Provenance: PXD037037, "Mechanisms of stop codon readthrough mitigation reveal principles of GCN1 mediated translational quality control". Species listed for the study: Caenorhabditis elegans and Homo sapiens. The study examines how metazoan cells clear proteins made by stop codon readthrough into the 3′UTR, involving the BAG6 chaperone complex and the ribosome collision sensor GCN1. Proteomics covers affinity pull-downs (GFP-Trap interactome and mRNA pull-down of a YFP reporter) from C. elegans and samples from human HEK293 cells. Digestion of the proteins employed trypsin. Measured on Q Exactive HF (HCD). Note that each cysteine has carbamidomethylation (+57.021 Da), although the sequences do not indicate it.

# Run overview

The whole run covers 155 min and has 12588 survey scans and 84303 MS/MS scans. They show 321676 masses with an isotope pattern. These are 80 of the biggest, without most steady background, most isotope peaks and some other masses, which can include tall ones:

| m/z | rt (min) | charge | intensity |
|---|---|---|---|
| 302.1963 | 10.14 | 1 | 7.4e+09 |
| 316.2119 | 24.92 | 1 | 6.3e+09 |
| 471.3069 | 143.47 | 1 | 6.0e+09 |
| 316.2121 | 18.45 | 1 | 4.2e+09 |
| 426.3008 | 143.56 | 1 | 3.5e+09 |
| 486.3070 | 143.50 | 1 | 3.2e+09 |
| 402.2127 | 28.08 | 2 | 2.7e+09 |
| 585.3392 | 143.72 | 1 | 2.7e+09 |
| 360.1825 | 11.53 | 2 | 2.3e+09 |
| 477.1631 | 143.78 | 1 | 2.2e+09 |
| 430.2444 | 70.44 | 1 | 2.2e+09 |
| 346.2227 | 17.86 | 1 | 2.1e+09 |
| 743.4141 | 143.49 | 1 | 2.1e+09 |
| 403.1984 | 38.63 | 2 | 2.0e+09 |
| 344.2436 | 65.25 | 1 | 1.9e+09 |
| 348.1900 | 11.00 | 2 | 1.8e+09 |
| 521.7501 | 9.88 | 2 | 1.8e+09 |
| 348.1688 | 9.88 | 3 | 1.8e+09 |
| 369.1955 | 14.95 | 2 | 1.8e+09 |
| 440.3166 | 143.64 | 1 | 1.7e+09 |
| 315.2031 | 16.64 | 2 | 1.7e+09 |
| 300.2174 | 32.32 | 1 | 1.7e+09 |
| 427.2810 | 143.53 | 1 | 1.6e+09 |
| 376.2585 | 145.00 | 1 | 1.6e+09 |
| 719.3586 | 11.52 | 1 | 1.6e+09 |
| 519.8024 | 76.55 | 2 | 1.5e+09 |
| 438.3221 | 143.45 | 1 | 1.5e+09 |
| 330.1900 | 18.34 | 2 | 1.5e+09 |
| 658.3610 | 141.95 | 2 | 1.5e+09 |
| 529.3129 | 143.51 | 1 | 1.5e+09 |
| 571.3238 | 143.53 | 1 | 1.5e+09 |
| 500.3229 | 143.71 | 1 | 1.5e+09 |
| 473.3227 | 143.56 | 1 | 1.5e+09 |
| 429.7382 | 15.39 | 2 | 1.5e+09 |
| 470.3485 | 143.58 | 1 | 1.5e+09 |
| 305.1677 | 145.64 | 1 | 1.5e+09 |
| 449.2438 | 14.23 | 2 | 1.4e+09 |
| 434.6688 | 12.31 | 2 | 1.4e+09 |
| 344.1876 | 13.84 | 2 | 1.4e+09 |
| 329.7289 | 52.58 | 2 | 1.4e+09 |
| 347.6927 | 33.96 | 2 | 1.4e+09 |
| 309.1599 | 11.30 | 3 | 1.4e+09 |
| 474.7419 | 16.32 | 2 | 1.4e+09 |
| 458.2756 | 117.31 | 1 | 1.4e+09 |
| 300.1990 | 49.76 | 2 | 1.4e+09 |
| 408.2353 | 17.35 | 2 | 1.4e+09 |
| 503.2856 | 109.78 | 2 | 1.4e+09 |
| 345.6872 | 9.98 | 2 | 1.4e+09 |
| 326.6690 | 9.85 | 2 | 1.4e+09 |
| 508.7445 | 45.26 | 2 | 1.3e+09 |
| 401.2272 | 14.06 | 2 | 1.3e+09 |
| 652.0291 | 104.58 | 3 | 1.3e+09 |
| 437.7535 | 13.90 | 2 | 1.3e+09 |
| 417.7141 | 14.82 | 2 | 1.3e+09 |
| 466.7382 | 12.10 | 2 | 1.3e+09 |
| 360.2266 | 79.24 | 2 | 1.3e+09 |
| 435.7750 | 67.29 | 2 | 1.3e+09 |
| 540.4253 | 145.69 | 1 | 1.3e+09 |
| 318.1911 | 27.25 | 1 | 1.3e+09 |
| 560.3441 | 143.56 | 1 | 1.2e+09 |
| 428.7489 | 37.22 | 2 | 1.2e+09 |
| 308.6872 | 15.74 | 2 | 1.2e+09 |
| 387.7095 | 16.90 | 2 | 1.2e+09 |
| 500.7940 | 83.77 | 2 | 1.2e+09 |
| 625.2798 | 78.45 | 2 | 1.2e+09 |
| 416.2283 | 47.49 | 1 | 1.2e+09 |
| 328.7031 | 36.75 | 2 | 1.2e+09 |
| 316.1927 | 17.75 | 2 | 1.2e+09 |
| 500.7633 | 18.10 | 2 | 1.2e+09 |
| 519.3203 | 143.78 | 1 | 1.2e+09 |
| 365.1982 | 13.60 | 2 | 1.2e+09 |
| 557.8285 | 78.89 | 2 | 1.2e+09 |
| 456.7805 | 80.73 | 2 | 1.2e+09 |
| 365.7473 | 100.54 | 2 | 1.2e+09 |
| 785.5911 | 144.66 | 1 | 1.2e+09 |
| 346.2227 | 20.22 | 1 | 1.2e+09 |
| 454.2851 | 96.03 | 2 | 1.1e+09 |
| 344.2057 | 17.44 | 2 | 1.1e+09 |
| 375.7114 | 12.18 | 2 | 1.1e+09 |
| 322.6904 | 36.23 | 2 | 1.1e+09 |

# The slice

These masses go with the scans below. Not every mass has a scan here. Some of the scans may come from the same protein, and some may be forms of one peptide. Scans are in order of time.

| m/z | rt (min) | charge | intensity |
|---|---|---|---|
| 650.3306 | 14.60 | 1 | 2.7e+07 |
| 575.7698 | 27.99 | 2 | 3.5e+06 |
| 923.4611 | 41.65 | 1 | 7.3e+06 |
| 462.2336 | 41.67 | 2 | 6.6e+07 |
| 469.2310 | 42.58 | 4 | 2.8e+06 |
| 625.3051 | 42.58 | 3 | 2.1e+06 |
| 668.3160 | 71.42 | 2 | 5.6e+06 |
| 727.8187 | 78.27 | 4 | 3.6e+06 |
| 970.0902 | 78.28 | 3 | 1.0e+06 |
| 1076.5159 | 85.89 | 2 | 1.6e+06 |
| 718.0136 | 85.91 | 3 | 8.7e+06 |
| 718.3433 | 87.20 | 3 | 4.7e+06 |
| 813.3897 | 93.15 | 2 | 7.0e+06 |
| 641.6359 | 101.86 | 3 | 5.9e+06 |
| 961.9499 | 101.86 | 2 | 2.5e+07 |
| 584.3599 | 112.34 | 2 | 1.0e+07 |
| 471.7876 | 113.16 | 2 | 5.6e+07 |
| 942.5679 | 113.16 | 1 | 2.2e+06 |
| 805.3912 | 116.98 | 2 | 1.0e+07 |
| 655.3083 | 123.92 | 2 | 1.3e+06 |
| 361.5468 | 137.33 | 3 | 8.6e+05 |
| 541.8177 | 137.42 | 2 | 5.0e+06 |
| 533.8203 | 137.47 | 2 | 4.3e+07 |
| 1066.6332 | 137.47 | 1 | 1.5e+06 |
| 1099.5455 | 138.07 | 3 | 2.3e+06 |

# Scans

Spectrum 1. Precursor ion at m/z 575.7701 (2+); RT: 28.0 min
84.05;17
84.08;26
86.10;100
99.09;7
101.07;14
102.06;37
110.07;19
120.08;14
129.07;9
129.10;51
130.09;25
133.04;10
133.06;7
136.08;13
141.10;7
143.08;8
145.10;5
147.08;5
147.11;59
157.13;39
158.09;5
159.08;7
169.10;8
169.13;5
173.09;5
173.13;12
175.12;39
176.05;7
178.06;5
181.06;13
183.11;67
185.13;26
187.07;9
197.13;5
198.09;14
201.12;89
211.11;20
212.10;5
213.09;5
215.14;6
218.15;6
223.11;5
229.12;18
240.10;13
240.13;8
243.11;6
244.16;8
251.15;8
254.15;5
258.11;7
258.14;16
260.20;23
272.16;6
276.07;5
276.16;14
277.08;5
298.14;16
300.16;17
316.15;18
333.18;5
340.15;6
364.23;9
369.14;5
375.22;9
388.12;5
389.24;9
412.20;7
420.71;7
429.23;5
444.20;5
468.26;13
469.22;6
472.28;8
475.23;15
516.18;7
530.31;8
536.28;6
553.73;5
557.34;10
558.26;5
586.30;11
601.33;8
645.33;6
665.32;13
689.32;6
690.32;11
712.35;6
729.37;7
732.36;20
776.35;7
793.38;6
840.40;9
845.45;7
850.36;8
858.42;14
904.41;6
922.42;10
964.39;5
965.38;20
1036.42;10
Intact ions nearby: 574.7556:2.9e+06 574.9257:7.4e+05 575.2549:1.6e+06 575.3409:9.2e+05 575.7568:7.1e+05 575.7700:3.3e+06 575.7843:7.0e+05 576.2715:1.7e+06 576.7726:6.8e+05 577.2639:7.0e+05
Leading candidate: EVEQEM(+15.99)LEK
Certainty: very strong
Runners-up: none found
Source protein: Large ribosomal subunit protein mL38 (mrpl-38, Q9BL86)
Peak identities: Imm-E-H2O (84.05), Imm-K-NH3 (84.08), Imm-L/I (86.10), Imm-Q (101.07), a1 (102.06), y1-H2O (129.10), y1-NH3 (130.09), y1 (147.11), a2 (201.12), b2-H2O (211.11), b2 (229.12), y2-H2O (258.14), y2 (276.16), b3-H2O (340.15), y3 (389.24), y4 (536.28), y5 (665.32), y6-CH4SO (729.37), y6-NH3 (776.35), y6 (793.38), y7-CH4SO (858.42), y7-H2O (904.41), y7 (922.42)

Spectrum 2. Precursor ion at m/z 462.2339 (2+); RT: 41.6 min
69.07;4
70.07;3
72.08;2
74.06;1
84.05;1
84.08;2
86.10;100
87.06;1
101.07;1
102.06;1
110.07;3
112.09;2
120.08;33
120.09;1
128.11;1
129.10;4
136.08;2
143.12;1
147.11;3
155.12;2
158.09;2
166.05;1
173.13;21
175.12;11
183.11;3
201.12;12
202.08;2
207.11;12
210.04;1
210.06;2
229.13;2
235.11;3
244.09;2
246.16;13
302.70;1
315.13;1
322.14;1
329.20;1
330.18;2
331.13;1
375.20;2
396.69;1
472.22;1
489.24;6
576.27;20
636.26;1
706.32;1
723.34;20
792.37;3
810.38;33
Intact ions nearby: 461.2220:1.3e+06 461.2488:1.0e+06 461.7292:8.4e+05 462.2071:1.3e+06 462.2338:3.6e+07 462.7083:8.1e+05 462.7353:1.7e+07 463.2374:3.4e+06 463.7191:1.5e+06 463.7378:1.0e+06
Leading candidate: ISFSNEAR
Certainty: very strong
Runners-up: none found
Source protein: Alkyldihydroxyacetonephosphate synthase (ads-1, O45218)
Peak identities: Imm-E-H2O (84.05), Imm-L/I (86.10), Imm-N (87.06), Imm-E (102.06), Imm-R-NH3 (112.09), Imm-F (120.08), y1-NH3 (158.09), a2 (173.13), y1 (175.12), b2-H2O (183.11), b2 (201.12), SN internal (202.08), SF-CO internal (207.11), y2-NH3 (229.13), SF internal (235.11), NE internal (244.09), y2 (246.16), NEA internal (315.13), SFS internal (322.14), b3-H2O (330.18), SNE internal (331.13), y3 (375.20), y7-H2O 2+ (396.69), y4-NH3 (472.22), y4 (489.24), y5 (576.27), y6-NH3 (706.32), y6 (723.34), y7-H2O (792.37), y7 (810.38)

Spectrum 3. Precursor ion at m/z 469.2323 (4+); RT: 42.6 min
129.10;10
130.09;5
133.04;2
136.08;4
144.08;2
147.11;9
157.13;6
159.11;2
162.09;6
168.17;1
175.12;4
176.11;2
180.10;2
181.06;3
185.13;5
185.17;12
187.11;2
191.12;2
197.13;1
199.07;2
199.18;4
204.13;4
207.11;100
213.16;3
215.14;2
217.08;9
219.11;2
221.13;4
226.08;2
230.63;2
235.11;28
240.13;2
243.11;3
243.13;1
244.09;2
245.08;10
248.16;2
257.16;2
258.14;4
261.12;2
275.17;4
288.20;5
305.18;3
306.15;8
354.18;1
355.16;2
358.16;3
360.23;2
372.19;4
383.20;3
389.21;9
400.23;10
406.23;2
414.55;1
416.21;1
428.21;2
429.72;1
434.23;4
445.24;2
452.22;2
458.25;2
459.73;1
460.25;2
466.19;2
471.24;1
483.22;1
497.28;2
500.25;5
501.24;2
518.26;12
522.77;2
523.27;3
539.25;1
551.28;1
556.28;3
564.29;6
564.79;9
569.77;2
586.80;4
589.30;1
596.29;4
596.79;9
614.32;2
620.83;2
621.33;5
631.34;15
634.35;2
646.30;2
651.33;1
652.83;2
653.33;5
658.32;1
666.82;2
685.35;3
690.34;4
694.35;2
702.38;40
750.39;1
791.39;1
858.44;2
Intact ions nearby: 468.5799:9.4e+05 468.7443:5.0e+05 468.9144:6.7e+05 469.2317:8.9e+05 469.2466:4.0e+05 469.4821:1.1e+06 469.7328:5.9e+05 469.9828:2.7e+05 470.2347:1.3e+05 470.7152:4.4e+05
Leading candidate: DEIIACGGSISHHHGVGK
Certainty: strong
Runners-up: none found
Source protein: Alkyldihydroxyacetonephosphate synthase (ads-1, O45218)
Peak identities: y1-H2O (129.10), y1-NH3 (130.09), Imm-C(cam) (133.04), y1 (147.11), y2-NH3 (187.11), y2 (204.13), a2 (217.08), b2 (245.08), b3 (358.16), y8 2+ (429.72), b4 (471.24), y5 (497.28), y12 2+ (586.80), y6 (634.35), y13 2+ (666.82), y8 (858.44)

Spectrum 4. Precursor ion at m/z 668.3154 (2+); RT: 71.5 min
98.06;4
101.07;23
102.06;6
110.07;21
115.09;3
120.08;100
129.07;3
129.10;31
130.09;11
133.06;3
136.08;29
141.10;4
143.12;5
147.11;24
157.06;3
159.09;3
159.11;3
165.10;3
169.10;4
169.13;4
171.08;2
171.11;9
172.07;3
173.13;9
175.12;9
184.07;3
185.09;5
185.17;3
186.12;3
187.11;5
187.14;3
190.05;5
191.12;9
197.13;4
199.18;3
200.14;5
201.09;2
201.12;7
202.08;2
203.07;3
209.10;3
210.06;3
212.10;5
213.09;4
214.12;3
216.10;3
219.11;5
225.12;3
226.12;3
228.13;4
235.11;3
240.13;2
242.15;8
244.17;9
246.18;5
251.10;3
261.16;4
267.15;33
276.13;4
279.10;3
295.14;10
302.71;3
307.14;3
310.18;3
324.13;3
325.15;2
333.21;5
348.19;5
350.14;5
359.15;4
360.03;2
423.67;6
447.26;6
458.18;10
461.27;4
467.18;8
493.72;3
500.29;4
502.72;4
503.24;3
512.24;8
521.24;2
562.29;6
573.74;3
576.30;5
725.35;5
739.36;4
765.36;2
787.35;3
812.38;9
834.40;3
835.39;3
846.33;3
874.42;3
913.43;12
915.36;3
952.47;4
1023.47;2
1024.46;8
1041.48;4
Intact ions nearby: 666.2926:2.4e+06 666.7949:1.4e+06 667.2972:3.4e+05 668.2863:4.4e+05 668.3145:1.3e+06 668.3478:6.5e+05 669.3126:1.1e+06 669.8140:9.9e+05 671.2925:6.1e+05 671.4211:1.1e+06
Leading candidate: FFQTSYDNSVK
Certainty: very strong
Runners-up: none found
Source protein: Large ribosomal subunit protein mL38 (mrpl-38, Q9BL86)
Peak identities: Imm-Q (101.07), Imm-F (120.08), y1-H2O (129.10), y1-NH3 (130.09), Imm-Y (136.08), y1 (147.11), SV-CO internal (159.11), SV-H2O internal (169.10), NS-H2O internal (184.07), SV internal (187.11), NS internal (202.08), y2 (246.18), SY internal (251.10), a2 (267.15), FQ internal (276.13), YD internal (279.10), b2 (295.14), y3 (333.21), y4 (447.26), y9-H2O 2+ (512.24), y9 2+ (521.24), y5 (562.29), y6 (725.35), y7 (812.38), y8 (913.43), y9-H2O (1023.47), y9-NH3 (1024.46), y9 (1041.48)

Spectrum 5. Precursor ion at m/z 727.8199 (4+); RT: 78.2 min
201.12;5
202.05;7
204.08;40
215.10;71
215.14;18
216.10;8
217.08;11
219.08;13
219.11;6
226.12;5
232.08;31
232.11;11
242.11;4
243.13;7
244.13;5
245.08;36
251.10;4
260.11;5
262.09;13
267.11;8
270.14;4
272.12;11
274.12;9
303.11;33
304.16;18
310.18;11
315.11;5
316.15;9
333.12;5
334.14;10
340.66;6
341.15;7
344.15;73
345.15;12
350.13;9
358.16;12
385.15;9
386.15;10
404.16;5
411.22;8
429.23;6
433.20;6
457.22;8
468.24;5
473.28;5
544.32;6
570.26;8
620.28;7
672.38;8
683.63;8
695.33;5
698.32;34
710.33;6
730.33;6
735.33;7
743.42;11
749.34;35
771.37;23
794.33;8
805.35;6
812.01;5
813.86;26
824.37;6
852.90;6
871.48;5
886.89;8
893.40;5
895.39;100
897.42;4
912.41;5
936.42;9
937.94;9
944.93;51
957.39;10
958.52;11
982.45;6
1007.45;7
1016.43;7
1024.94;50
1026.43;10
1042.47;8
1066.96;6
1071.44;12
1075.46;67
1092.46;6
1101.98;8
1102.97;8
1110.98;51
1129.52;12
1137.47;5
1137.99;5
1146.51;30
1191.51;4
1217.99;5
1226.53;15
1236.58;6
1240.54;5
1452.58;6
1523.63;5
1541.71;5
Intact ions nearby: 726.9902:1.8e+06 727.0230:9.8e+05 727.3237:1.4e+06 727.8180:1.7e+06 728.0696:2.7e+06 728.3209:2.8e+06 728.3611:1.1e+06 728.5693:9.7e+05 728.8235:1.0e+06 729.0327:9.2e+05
Leading candidate: VDEICAATCVYEGNREEVDQHEER
Certainty: very strong
Runners-up: none found
Source protein: Alkyldihydroxyacetonephosphate synthase (ads-1, O45218)
Peak identities: CA-CO internal (204.08), b2 (215.10), EI-CO internal (215.14), DE-CO internal (217.08), AAT-H2O internal (226.12), CA internal (232.08), CV-CO internal (232.11), EI internal (243.13), AAT internal (244.13), DE internal (245.08), CV internal (260.11), TC internal (262.09), IC internal (274.12), CAA internal (303.11), y2 (304.16), ATC-H2O internal (315.11), a3 (316.15), ATC internal (333.12), y5-H2O 2+ (340.66), y5-NH3 2+ (341.15), b3 (344.15), YEG internal (350.13), DEI internal (358.16), CAAT internal (404.16), a4 (429.23), y3 (433.20), b4 (457.22), y4 (570.26), y16 3+ (683.63), y5 (698.32), y12 2+ (749.34), y13-NH3 2+ (805.35), y13 2+ (813.86), y14-NH3 2+ (886.89), y14 2+ (895.39), y7 (912.41), y15-NH3 2+ (936.42), y15 2+ (944.93), y16-NH3 2+ (1016.43), y16 2+ (1024.94), y17-NH3 2+ (1066.96), y17 2+ (1075.46), y18-H2O 2+ (1101.98), y18 2+ (1110.98), y19-NH3 2+ (1137.99), y19 2+ (1146.51), y20-NH3 2+ (1217.99), y20 2+ (1226.53)
Probably mixed in: FADYSQAQAALNR [z=2] - b2 (219.11), b3 (334.14), y4 (473.28), y5 (544.32), y6 (672.38), y7 (743.42), y8 (871.48)

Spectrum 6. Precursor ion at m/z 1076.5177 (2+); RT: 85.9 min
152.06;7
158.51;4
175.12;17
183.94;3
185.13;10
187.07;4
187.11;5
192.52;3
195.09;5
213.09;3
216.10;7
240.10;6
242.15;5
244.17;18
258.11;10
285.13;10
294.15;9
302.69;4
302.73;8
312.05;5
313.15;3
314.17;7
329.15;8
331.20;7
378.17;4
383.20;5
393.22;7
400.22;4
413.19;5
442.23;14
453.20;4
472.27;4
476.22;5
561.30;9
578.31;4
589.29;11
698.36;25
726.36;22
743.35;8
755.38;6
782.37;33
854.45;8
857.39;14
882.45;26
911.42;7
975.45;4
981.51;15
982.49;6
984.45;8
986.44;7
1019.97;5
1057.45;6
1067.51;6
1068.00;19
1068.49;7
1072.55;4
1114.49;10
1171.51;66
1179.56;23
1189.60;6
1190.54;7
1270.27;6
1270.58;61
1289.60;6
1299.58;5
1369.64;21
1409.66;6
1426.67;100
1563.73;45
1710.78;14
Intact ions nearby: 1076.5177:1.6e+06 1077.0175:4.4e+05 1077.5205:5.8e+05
Leading candidate: LAEQFHGVVGGAENGQYGYR
Certainty: very strong
Runners-up: none found
Source protein: Alkyldihydroxyacetonephosphate synthase (ads-1, O45218)
Peak identities: y1 (175.12), b2 (185.13), HG internal (195.09), EQ-H2O internal (240.10), EQ internal (258.11), FH internal (285.13), HGV internal (294.15), b3 (314.17), AEQ internal (329.15), y3-NH3 (378.17), HGVV internal (393.22), QFH internal (413.19), b4 (442.23), AEQF internal (476.22), a5 (561.30), b5 (589.29), a6 (698.36), b6 (726.36), y6 (743.35), y15 2+ (782.37), a8 (854.45), y7 (857.39), b8 (882.45), y17-NH3 2+ (911.42), y18-H2O 2+ (975.45), b9 (981.51), y18 2+ (984.45), y8 (986.44), y19 2+ (1019.97), parent-H2O 2+ (1067.51), parent-NH3 2+ (1068.00), y10 (1114.49), y11 (1171.51), y12 (1270.58), y13 (1369.64), y14 (1426.67), y15 (1563.73), y16 (1710.78)

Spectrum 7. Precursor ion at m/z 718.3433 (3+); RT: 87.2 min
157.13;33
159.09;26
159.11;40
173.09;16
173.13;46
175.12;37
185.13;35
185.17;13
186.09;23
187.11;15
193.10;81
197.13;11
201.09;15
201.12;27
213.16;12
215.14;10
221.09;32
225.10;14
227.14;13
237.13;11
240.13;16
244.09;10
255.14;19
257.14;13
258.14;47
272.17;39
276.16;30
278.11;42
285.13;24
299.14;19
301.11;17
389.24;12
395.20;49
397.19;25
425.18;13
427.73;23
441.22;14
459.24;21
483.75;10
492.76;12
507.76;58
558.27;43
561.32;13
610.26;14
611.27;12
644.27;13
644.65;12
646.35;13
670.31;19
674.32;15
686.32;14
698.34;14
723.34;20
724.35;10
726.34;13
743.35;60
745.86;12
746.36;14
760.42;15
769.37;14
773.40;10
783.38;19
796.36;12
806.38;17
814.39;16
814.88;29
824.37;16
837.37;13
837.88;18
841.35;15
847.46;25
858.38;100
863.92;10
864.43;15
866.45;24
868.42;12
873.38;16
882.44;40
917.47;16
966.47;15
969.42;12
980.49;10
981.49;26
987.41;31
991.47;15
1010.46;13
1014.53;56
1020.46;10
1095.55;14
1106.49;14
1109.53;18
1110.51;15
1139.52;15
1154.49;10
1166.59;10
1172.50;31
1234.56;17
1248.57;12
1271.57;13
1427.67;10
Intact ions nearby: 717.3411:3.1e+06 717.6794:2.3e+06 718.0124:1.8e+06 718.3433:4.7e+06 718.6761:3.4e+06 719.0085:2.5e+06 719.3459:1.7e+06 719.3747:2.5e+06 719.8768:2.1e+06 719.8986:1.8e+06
Against scan 6, the neutral mass is about 0.99 Da heavier. Shared peaks include that scan's b2, b8, y1 and y6. Moved by the same mass: that scan's y7 to 858.38, y8 to 987.41, y11 to 1172.50, y12 to 1271.57, y14 to 1427.67.
Leading candidate: LAEQFHGVVGGAEN(+0.98)GQYGYR
Certainty: very strong
Runners-up: none found
Source protein: Alkyldihydroxyacetonephosphate synthase (ads-1, O45218)
Peak identities: a2 (157.13), y1 (175.12), b2 (185.13), GGA internal (186.09), N(+0.98)GQ internal (301.11), y3 (395.20), y4 (558.27), y5 (686.32), y6 (743.35), b7 (783.38), y7-NH3 (841.35), y7 (858.38), b8-H2O (864.43), b8 (882.44), y8 (987.41), y19 2+ (1020.46), b11 (1095.55), y11-H2O (1154.49), b12 (1166.59), y11 (1172.50), y12 (1271.57), y14 (1427.67)

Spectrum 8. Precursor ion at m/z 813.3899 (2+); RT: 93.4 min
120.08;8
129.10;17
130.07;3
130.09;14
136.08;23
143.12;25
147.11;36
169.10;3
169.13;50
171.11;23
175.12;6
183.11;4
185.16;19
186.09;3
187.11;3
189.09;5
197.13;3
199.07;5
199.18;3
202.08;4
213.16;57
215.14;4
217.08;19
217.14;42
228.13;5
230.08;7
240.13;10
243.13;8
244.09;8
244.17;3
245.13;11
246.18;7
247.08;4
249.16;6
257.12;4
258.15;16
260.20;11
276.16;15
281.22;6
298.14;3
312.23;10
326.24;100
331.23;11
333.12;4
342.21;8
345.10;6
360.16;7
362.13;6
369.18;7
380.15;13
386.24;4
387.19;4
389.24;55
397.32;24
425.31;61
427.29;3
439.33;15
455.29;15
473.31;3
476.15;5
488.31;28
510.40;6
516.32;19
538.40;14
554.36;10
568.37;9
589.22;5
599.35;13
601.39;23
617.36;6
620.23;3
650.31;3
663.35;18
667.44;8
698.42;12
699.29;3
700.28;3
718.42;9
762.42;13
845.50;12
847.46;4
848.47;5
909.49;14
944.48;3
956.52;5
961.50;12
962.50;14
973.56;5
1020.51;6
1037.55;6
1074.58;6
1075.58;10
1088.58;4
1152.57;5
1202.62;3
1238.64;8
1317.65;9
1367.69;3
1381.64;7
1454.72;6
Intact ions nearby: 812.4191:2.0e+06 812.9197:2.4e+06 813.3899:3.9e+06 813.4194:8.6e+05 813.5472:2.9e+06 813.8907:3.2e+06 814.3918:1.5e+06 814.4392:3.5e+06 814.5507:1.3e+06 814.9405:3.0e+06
Leading candidate: LMDNDQFVM(+15.99)GQALK
Certainty: very strong
Runners-up: none found
Source protein: Alkyldihydroxyacetonephosphate synthase (ads-1, O45218)
Peak identities: Imm-F (120.08), y1-H2O (129.10), y1-NH3 (130.09), y1 (147.11), a2 (217.14), b2 (245.13), y2 (260.20), y3 (331.23), b3 (360.16), y5 (516.32), b5 (589.22), y6-CH4SO (599.35), y6 (663.35), y7-CH4SO (698.42), y7 (762.42), y8 (909.49), y9-NH3 (1020.51), y9 (1037.55), y10-CH4SO (1088.58), y10 (1152.57), y11-CH4SO (1202.62), y12-CH4SO (1317.65), y12 (1381.64)
Probably mixed in: AVSEYLNETGSNIVK [z=2] - b2 (171.11), y2 (246.18), b3 (258.15), b4 (387.19), y4 (473.31), y6 (617.36), y8 (847.46), y9 (961.50), y10 (1074.58)

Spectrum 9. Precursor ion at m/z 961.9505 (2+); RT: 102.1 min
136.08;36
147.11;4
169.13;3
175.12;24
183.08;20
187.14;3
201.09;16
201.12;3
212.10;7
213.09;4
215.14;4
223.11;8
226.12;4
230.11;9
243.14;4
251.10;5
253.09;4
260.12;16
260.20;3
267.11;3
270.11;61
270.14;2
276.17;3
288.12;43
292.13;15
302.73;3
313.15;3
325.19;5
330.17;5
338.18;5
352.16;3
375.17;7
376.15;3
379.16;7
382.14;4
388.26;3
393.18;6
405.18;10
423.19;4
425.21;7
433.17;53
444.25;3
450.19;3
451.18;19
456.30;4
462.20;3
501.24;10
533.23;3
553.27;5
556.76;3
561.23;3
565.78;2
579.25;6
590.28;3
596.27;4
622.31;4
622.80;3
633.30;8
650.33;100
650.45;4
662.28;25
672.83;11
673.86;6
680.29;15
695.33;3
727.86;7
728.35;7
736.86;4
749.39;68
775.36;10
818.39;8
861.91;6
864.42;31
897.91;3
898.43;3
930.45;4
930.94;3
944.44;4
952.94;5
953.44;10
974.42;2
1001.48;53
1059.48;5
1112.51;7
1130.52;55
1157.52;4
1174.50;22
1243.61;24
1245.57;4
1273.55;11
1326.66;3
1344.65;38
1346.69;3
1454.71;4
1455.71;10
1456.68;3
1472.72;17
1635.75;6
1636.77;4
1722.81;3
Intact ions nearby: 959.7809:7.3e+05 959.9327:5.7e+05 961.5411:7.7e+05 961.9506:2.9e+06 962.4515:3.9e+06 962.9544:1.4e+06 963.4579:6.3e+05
Leading candidate: (+42.01)-SASYQTIEHDVPQSYR
Certainty: very strong
Runners-up: none found
Source protein: Alkyldihydroxyacetonephosphate synthase (ads-1, O45218)
Peak identities: Imm-Y (136.08), y1 (175.12), b2-H2O (183.08), TI-CO internal (187.14), b2 (201.09), QT-H2O internal (212.10), TI internal (215.14), SY-CO internal (223.11), PQ internal (226.12), QT internal (230.11), IE internal (243.14), SY internal (251.10), HD internal (253.09), a3 (260.12), EH internal (267.11), b3-H2O (270.11), b3 (288.12), YQ internal (292.13), PQS internal (313.15), VPQ internal (325.19), y2 (338.18), HDV internal (352.16), YQT-H2O internal (375.17), SYQ internal (379.16), EHD internal (382.14), YQT internal (393.18), a4 (423.19), y3 (425.21), b4-H2O (433.17), b4 (451.18), y8 2+ (501.24), y4 (553.27), y9-H2O 2+ (556.76), b5-H2O (561.23), b5 (579.25), y10 2+ (622.31), y5-NH3 (633.30), y5 (650.33), b6-H2O (662.28), y11 2+ (672.83), b6 (680.29), y12-H2O 2+ (727.86), y12-NH3 2+ (728.35), y12 2+ (736.86), y6 (749.39), b7-H2O (775.36), y13 2+ (818.39), y14 2+ (861.91), y7 (864.42), parent-H2O 2+ (952.94), parent-NH3 2+ (953.44), y8 (1001.48), b9 (1059.48), y9-H2O (1112.51), y9 (1130.52), b10 (1174.50), y10 (1243.61), y11 (1344.65), y12-H2O (1454.71), y12 (1472.72), y14 (1722.81)

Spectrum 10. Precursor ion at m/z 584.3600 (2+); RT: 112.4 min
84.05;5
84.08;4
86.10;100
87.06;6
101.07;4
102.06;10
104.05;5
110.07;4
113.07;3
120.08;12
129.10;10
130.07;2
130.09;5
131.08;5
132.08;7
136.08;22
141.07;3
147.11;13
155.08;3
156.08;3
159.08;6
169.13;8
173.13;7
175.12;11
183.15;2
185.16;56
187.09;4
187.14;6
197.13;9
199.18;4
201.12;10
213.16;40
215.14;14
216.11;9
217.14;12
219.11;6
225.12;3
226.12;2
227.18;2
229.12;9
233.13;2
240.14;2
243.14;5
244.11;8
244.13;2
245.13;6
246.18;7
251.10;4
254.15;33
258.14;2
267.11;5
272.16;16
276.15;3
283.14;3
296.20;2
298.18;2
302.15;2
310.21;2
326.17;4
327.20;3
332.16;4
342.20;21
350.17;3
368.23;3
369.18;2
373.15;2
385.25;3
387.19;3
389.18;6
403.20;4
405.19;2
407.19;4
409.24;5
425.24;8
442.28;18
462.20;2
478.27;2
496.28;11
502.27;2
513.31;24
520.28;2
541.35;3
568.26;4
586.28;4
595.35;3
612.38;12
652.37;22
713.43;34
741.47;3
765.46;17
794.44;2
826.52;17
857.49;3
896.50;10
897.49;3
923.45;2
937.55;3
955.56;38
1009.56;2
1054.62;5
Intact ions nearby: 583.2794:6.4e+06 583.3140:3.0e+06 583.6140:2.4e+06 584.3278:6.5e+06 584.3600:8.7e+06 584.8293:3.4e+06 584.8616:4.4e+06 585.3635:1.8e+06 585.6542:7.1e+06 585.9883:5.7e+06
Leading candidate: IVEITVAGPLR
Certainty: very strong
Runners-up: none found
Source protein: Transmembrane protein 245 (CELE_M01F1.4, Q21453)
Peak identities: Imm-E-H2O (84.05), Imm-L/I (86.10), Imm-E (102.06), GP internal (155.08), TV-CO internal (173.13), y1 (175.12), a2 (185.16), IT-CO internal (187.14), IT-H2O internal (197.13), TV internal (201.12), b2 (213.16), IT internal (215.14), EI-H2O internal (225.12), AGP internal (226.12), VE internal (229.12), EI internal (243.14), TVA-H2O internal (254.15), TVA internal (272.16), b3 (342.20), y3-NH3 (368.23), y3 (385.25), y4 (442.28), y5 (513.31), y6-NH3 (595.35), y6 (612.38), y7 (713.43), b8-H2O (765.46), y8 (826.52), y9-H2O (937.55), y9 (955.56), y10 (1054.62)

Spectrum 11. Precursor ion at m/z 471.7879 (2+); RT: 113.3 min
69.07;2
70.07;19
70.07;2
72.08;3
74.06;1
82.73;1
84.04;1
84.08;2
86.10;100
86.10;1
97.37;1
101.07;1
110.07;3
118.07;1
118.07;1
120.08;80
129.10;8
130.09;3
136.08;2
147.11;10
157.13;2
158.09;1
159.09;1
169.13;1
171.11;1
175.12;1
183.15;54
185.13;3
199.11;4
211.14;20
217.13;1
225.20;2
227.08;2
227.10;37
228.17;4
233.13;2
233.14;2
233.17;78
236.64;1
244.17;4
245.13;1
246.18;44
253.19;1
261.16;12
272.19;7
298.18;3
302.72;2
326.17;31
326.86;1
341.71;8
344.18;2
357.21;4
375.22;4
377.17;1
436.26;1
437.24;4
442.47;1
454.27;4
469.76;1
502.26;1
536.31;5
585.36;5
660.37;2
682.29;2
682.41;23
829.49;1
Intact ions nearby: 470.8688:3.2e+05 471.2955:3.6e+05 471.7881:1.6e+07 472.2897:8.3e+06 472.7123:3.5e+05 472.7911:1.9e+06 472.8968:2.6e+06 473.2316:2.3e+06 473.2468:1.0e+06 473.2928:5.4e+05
Leading candidate: IFPIPEVK
Certainty: very strong
Runners-up: none found
Source protein: Alkyldihydroxyacetonephosphate synthase (ads-1, O45218)
Peak identities: Imm-P (70.07), Imm-V (72.08), Imm-E-H2O (84.04), Imm-K-NH3 (84.08), Imm-L/I (86.10), Imm-F (120.08), y1-H2O (129.10), y1-NH3 (130.09), y1 (147.11), PI-CO internal (183.15), PE-CO internal (199.11), PI internal (211.14), FP-CO internal (217.13), PE internal (227.10), y2-H2O (228.17), a2 (233.17), y4 2+ (236.64), FP internal (245.13), y2 (246.18), b2 (261.16), PEV internal (326.17), y6 2+ (341.71), y3-H2O (357.21), y3 (375.22), PIPE internal (437.24), y4-H2O (454.27), PIPEV internal (536.31), y5 (585.36), y6 (682.41), y7 (829.49)

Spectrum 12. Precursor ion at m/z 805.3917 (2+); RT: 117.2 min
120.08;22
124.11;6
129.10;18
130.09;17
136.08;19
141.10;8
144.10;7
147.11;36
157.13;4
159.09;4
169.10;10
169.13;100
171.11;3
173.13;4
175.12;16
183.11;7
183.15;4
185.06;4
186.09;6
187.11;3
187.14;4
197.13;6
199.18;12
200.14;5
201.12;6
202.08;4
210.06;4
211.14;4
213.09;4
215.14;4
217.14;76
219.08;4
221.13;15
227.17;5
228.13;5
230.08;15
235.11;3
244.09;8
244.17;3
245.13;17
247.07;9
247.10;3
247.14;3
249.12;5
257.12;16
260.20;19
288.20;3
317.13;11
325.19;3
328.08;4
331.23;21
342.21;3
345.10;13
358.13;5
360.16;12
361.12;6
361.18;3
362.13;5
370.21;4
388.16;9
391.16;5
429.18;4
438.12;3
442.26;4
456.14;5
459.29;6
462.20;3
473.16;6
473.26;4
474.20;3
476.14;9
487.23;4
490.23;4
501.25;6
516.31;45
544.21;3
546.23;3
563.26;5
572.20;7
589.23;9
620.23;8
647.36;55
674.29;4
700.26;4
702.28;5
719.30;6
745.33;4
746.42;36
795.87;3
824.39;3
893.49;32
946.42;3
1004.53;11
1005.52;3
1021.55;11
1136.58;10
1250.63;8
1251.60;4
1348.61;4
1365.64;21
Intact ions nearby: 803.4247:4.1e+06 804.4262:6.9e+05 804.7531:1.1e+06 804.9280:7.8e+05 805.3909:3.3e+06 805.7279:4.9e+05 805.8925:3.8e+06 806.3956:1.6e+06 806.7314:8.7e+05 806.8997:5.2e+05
Relative to scan 8, this peptide measures about 16.00 Da lighter. Recurring here: that scan's b2, b3, b5, y1, y2, y3 and y5. Moved by the same mass: that scan's y6 to 647.36, y7 to 746.42, y8 to 893.49, y9 to 1021.55, y10 to 1136.58.
Leading candidate: LMDNDQFVMGQALK
Certainty: very strong
Runners-up: none found
Source protein: Alkyldihydroxyacetonephosphate synthase (ads-1, O45218)
Peak identities: Imm-F (120.08), y1-H2O (129.10), y1-NH3 (130.09), y1 (147.11), GQ internal (186.09), DN-CO internal (202.08), a2 (217.14), MD-CO internal (219.08), DN internal (230.08), DQ internal (244.09), b2 (245.13), MD internal (247.07), FV internal (247.14), GQA internal (257.12), y2 (260.20), MGQ internal (317.13), y3 (331.23), DND internal (345.10), NDQ internal (358.13), b3 (360.16), MDN internal (361.12), GQAL internal (370.21), MGQA internal (388.16), DQF internal (391.16), y4-NH3 (442.26), y4 (459.29), DNDQ internal (473.16), b4 (474.20), MDND internal (476.14), DQFV internal (490.23), y5 (516.31), b5-NH3 (572.20), b5 (589.23), y6 (647.36), b6-NH3 (700.26), y7 (746.42), y8 (893.49), y9-NH3 (1004.53), y9 (1021.55), y10 (1136.58), y11 (1250.63), y12 (1365.64)

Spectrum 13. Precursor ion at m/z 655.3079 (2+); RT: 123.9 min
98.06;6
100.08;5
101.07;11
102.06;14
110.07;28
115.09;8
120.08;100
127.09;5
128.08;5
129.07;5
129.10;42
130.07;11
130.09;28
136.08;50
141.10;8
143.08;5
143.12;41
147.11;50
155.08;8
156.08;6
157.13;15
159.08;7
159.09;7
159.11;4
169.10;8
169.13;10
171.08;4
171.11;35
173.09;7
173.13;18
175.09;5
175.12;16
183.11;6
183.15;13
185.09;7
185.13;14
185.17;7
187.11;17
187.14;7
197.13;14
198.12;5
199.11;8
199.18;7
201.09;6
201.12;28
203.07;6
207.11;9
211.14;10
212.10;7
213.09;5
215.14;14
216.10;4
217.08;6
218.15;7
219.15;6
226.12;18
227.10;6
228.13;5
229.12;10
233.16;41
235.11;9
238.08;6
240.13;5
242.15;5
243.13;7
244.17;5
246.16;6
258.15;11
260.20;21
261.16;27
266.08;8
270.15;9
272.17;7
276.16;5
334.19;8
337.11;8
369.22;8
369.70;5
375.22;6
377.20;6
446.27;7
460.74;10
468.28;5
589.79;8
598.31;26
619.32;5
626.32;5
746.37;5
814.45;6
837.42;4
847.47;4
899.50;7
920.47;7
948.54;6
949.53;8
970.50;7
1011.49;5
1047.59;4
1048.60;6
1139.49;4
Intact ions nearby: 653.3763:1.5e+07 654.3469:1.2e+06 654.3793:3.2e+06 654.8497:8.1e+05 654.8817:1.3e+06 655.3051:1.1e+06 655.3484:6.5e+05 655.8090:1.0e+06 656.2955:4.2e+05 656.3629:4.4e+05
Leading candidate: VASDSW(+31.99)WADLK
Certainty: weak
Runners-up: VASDSWW(+31.99)ADLK, weak
Source protein: Alkyldihydroxyacetonephosphate synthase (ads-1, O45218)
Peak identities, taking the likeliest candidate: y1-H2O (129.10), y1-NH3 (130.09), a2 (143.12), y1 (147.11), Imm-W (159.09), b2 (171.11), b3-H2O (240.13), b3 (258.15), y2 (260.20), y3 (375.22), y4 (446.27), y9 (1139.49)

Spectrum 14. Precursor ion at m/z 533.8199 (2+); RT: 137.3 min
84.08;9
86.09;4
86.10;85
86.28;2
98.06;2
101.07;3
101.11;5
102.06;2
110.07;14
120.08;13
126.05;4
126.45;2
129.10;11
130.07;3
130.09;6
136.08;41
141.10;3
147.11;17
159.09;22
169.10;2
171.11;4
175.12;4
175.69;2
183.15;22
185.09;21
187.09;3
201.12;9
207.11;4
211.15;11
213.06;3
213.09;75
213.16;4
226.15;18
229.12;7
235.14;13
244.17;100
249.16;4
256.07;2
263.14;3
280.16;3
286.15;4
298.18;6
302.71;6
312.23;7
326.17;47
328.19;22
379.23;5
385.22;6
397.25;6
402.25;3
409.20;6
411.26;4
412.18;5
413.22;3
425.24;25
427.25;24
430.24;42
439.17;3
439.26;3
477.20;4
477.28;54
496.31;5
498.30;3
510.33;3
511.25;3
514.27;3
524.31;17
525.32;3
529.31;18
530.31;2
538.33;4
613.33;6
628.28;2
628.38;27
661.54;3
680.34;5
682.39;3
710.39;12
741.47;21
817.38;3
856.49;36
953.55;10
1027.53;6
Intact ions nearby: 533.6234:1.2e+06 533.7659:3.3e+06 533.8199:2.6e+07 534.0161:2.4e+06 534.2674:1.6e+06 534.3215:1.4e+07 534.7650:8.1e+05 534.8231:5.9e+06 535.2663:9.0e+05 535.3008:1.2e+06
Leading candidate: LPDIVVWPK
Certainty: very strong
Runners-up: none found
Source protein: Alkyldihydroxyacetonephosphate synthase (ads-1, O45218)
Peak identities: Imm-K-NH3 (84.08), Imm-L/I (86.10), Imm-K (101.11), y1-H2O (129.10), y1-NH3 (130.09), y1 (147.11), Imm-W (159.09), a2 (183.15), PD-CO internal (185.09), DI-CO internal (201.12), b2 (211.15), PD internal (213.09), IV internal (213.16), y2-H2O (226.15), DI internal (229.12), y2 (244.17), VW internal (286.15), a3 (298.18), IVV internal (312.23), b3 (326.17), DIV internal (328.19), a4 (411.26), y3-NH3 (413.22), PDIV internal (425.24), DIVV internal (427.25), y3 (430.24), b4 (439.26), y8 2+ (477.28), IVVW internal (498.30), a5 (510.33), PDIVV internal (524.31), y4 (529.31), b5 (538.33), y5 (628.38), PDIVVW internal (710.39), y6 (741.47), y7 (856.49), y8 (953.55)

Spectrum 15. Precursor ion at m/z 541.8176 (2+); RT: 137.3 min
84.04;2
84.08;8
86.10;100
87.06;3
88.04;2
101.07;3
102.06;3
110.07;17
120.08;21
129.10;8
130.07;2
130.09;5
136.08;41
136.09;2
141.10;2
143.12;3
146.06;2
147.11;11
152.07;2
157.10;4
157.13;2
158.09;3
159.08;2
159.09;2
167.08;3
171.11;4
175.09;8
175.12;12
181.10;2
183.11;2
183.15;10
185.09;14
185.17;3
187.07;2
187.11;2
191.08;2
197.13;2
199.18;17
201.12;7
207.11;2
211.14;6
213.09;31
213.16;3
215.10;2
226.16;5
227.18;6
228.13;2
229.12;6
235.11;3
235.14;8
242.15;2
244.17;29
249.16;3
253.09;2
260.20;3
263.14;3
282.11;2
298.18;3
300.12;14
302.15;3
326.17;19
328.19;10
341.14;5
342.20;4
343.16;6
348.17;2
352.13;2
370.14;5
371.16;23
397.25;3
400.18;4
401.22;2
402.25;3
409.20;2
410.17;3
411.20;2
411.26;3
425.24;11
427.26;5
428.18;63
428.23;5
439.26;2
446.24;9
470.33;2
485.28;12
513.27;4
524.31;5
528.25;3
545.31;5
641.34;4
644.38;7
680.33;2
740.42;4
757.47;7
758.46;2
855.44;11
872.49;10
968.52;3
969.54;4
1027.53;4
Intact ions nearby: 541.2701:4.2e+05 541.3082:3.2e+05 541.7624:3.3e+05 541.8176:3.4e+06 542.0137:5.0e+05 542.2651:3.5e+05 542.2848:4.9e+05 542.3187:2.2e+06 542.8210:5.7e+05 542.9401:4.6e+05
Compared with scan 14, the neutral mass is about 16.00 Da heavier. Shared peaks include scan 14's b2, b3, b4, y1 and y2. Shifted by that mass: scan 14's y3 to 446.24, y4 to 545.31, y5 to 644.38, y6 to 757.47, y7 to 872.49.
Leading candidate: LPDIVVW(+15.99)PK
Certainty: strong
Runners-up: none found
Source protein: Alkyldihydroxyacetonephosphate synthase (ads-1, O45218)
Peak identities: Imm-K-NH3 (84.08), Imm-L/I (86.10), Imm-D (88.04), y1-H2O (129.10), y1-NH3 (130.09), y1 (147.11), Imm-W (159.09), a2 (183.15), b2 (211.14), y2-H2O (226.16), y2 (244.17), a3 (298.18), b3 (326.17), DIV internal (328.19), VVW(+15.99) internal (401.22), a4 (411.26), PDIV internal (425.24), y7-NH3 2+ (428.23), b4 (439.26), y3 (446.24), y8 2+ (485.28), y4 (545.31), y5 (644.38), y6 (757.47), y7 (872.49), y8 (969.54)

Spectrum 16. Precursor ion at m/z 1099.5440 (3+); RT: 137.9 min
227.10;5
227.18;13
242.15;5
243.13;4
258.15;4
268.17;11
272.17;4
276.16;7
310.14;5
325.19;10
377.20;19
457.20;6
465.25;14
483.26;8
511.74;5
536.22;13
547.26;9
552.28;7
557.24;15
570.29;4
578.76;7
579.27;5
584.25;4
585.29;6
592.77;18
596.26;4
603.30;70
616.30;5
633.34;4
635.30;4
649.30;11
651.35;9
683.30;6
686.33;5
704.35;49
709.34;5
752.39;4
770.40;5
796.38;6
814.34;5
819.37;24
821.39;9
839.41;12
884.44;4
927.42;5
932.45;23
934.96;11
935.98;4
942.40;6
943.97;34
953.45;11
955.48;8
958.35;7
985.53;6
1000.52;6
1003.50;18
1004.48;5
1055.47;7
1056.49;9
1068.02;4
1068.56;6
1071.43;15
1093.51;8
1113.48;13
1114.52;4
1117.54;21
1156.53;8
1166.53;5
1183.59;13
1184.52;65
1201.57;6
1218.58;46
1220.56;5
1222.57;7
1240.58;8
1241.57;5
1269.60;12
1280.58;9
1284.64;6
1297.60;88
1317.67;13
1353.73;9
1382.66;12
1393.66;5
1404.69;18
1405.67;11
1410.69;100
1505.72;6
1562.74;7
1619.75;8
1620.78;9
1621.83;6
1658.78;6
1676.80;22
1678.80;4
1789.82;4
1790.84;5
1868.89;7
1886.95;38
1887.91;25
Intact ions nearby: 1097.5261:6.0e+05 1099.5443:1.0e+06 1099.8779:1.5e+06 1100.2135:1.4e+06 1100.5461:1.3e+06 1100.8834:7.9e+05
Leading candidate: IIEGAMSHNCAIIPIGGGTSVTNALDTPETEK
Certainty: very strong
Runners-up: none found
Source protein: Alkyldihydroxyacetonephosphate synthase (ads-1, O45218)
Peak identities: PE internal (227.10), b2 (227.18), IE internal (243.13), y2-H2O (258.15), PIG internal (268.17), y2 (276.16), PIGG internal (325.19), y3 (377.20), PETE internal (457.20), PIGGGT internal (483.26), b10 2+ (557.24), b11-NH3 2+ (584.25), y5-H2O (585.29), b11 2+ (592.77), y5 (603.30), b12 2+ (649.30), y6-H2O (686.33), y6 (704.35), y7 (819.37), b8-H2O (821.39), b8 (839.41), y8 (932.45), y19-H2O 2+ (934.96), y19 2+ (943.97), b9 (953.45), y20 2+ (1000.52), y9 (1003.50), b10 (1113.48), y10 (1117.54), a11 (1156.53), b11-H2O (1166.53), b11 (1184.52), y11-NH3 (1201.57), y11 (1218.58), a12 (1269.60), b12-NH3 (1280.58), b12 (1297.60), y12 (1317.67), b13-NH3 (1393.66), y13 (1404.69), b13 (1410.69), y14 (1505.72), y15 (1562.74), y17-H2O (1658.78), y17 (1676.80), y19 (1886.95)

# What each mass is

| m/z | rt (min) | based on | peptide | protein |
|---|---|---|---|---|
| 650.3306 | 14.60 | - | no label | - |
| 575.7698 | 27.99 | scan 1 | EVEQEM(+15.99)LEK | mrpl-38 |
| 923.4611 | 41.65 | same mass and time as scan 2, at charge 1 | ISFSNEAR | ads-1 |
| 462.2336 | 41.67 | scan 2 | ISFSNEAR | ads-1 |
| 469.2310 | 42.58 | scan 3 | DEIIACGGSISHHHGVGK | ads-1 |
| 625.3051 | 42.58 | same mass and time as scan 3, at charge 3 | DEIIACGGSISHHHGVGK | ads-1 |
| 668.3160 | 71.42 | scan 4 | FFQTSYDNSVK | mrpl-38 |
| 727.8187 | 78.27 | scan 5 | VDEICAATCVYEGNREEVDQHEER | ads-1 |
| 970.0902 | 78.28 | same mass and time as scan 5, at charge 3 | VDEICAATCVYEGNREEVDQHEER | ads-1 |
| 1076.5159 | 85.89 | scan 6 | LAEQFHGVVGGAENGQYGYR | ads-1 |
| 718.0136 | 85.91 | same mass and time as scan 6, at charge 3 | LAEQFHGVVGGAENGQYGYR | ads-1 |
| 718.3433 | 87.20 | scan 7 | LAEQFHGVVGGAEN(+0.98)GQYGYR | ads-1 |
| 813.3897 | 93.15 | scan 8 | LMDNDQFVM(+15.99)GQALK | ads-1 |
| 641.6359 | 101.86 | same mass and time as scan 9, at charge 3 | (+42.01)-SASYQTIEHDVPQSYR | ads-1 |
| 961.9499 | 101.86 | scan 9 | (+42.01)-SASYQTIEHDVPQSYR | ads-1 |
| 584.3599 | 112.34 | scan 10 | IVEITVAGPLR | Transmembrane protein 245 (Q21453) |
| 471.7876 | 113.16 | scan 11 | IFPIPEVK | ads-1 |
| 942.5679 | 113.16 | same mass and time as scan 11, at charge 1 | IFPIPEVK | ads-1 |
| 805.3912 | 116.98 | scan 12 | LMDNDQFVMGQALK | ads-1 |
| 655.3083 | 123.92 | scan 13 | VASDSW(+31.99)WADLK (site uncertain) | ads-1 |
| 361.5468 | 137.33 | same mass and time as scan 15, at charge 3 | LPDIVVW(+15.99)PK | ads-1 |
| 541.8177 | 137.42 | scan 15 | LPDIVVW(+15.99)PK | ads-1 |
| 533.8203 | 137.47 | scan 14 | LPDIVVWPK | ads-1 |
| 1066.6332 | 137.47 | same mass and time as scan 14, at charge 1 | LPDIVVWPK | ads-1 |
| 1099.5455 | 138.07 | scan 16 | IIEGAMSHNCAIIPIGGGTSVTNALDTPETEK | ads-1 |

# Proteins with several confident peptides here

- Scans 1 and 4: 2 peptides of Large ribosomal subunit protein mL38 (mrpl-38, Q9BL86). These scans cover residues 298-308 and 355-363 of its 413 residues.
- Scans 2, 3, 5, 6, 7, 8, 9, 11, 12, 13, 14, 15 and 16: 10 peptides of Alkyldihydroxyacetonephosphate synthase (ads-1, O45218). These scans cover residues 2-17, 102-109, 134-142, 150-181, 310-317, 349-373, 389-412, 416-435 and 533-550 of its 597 residues.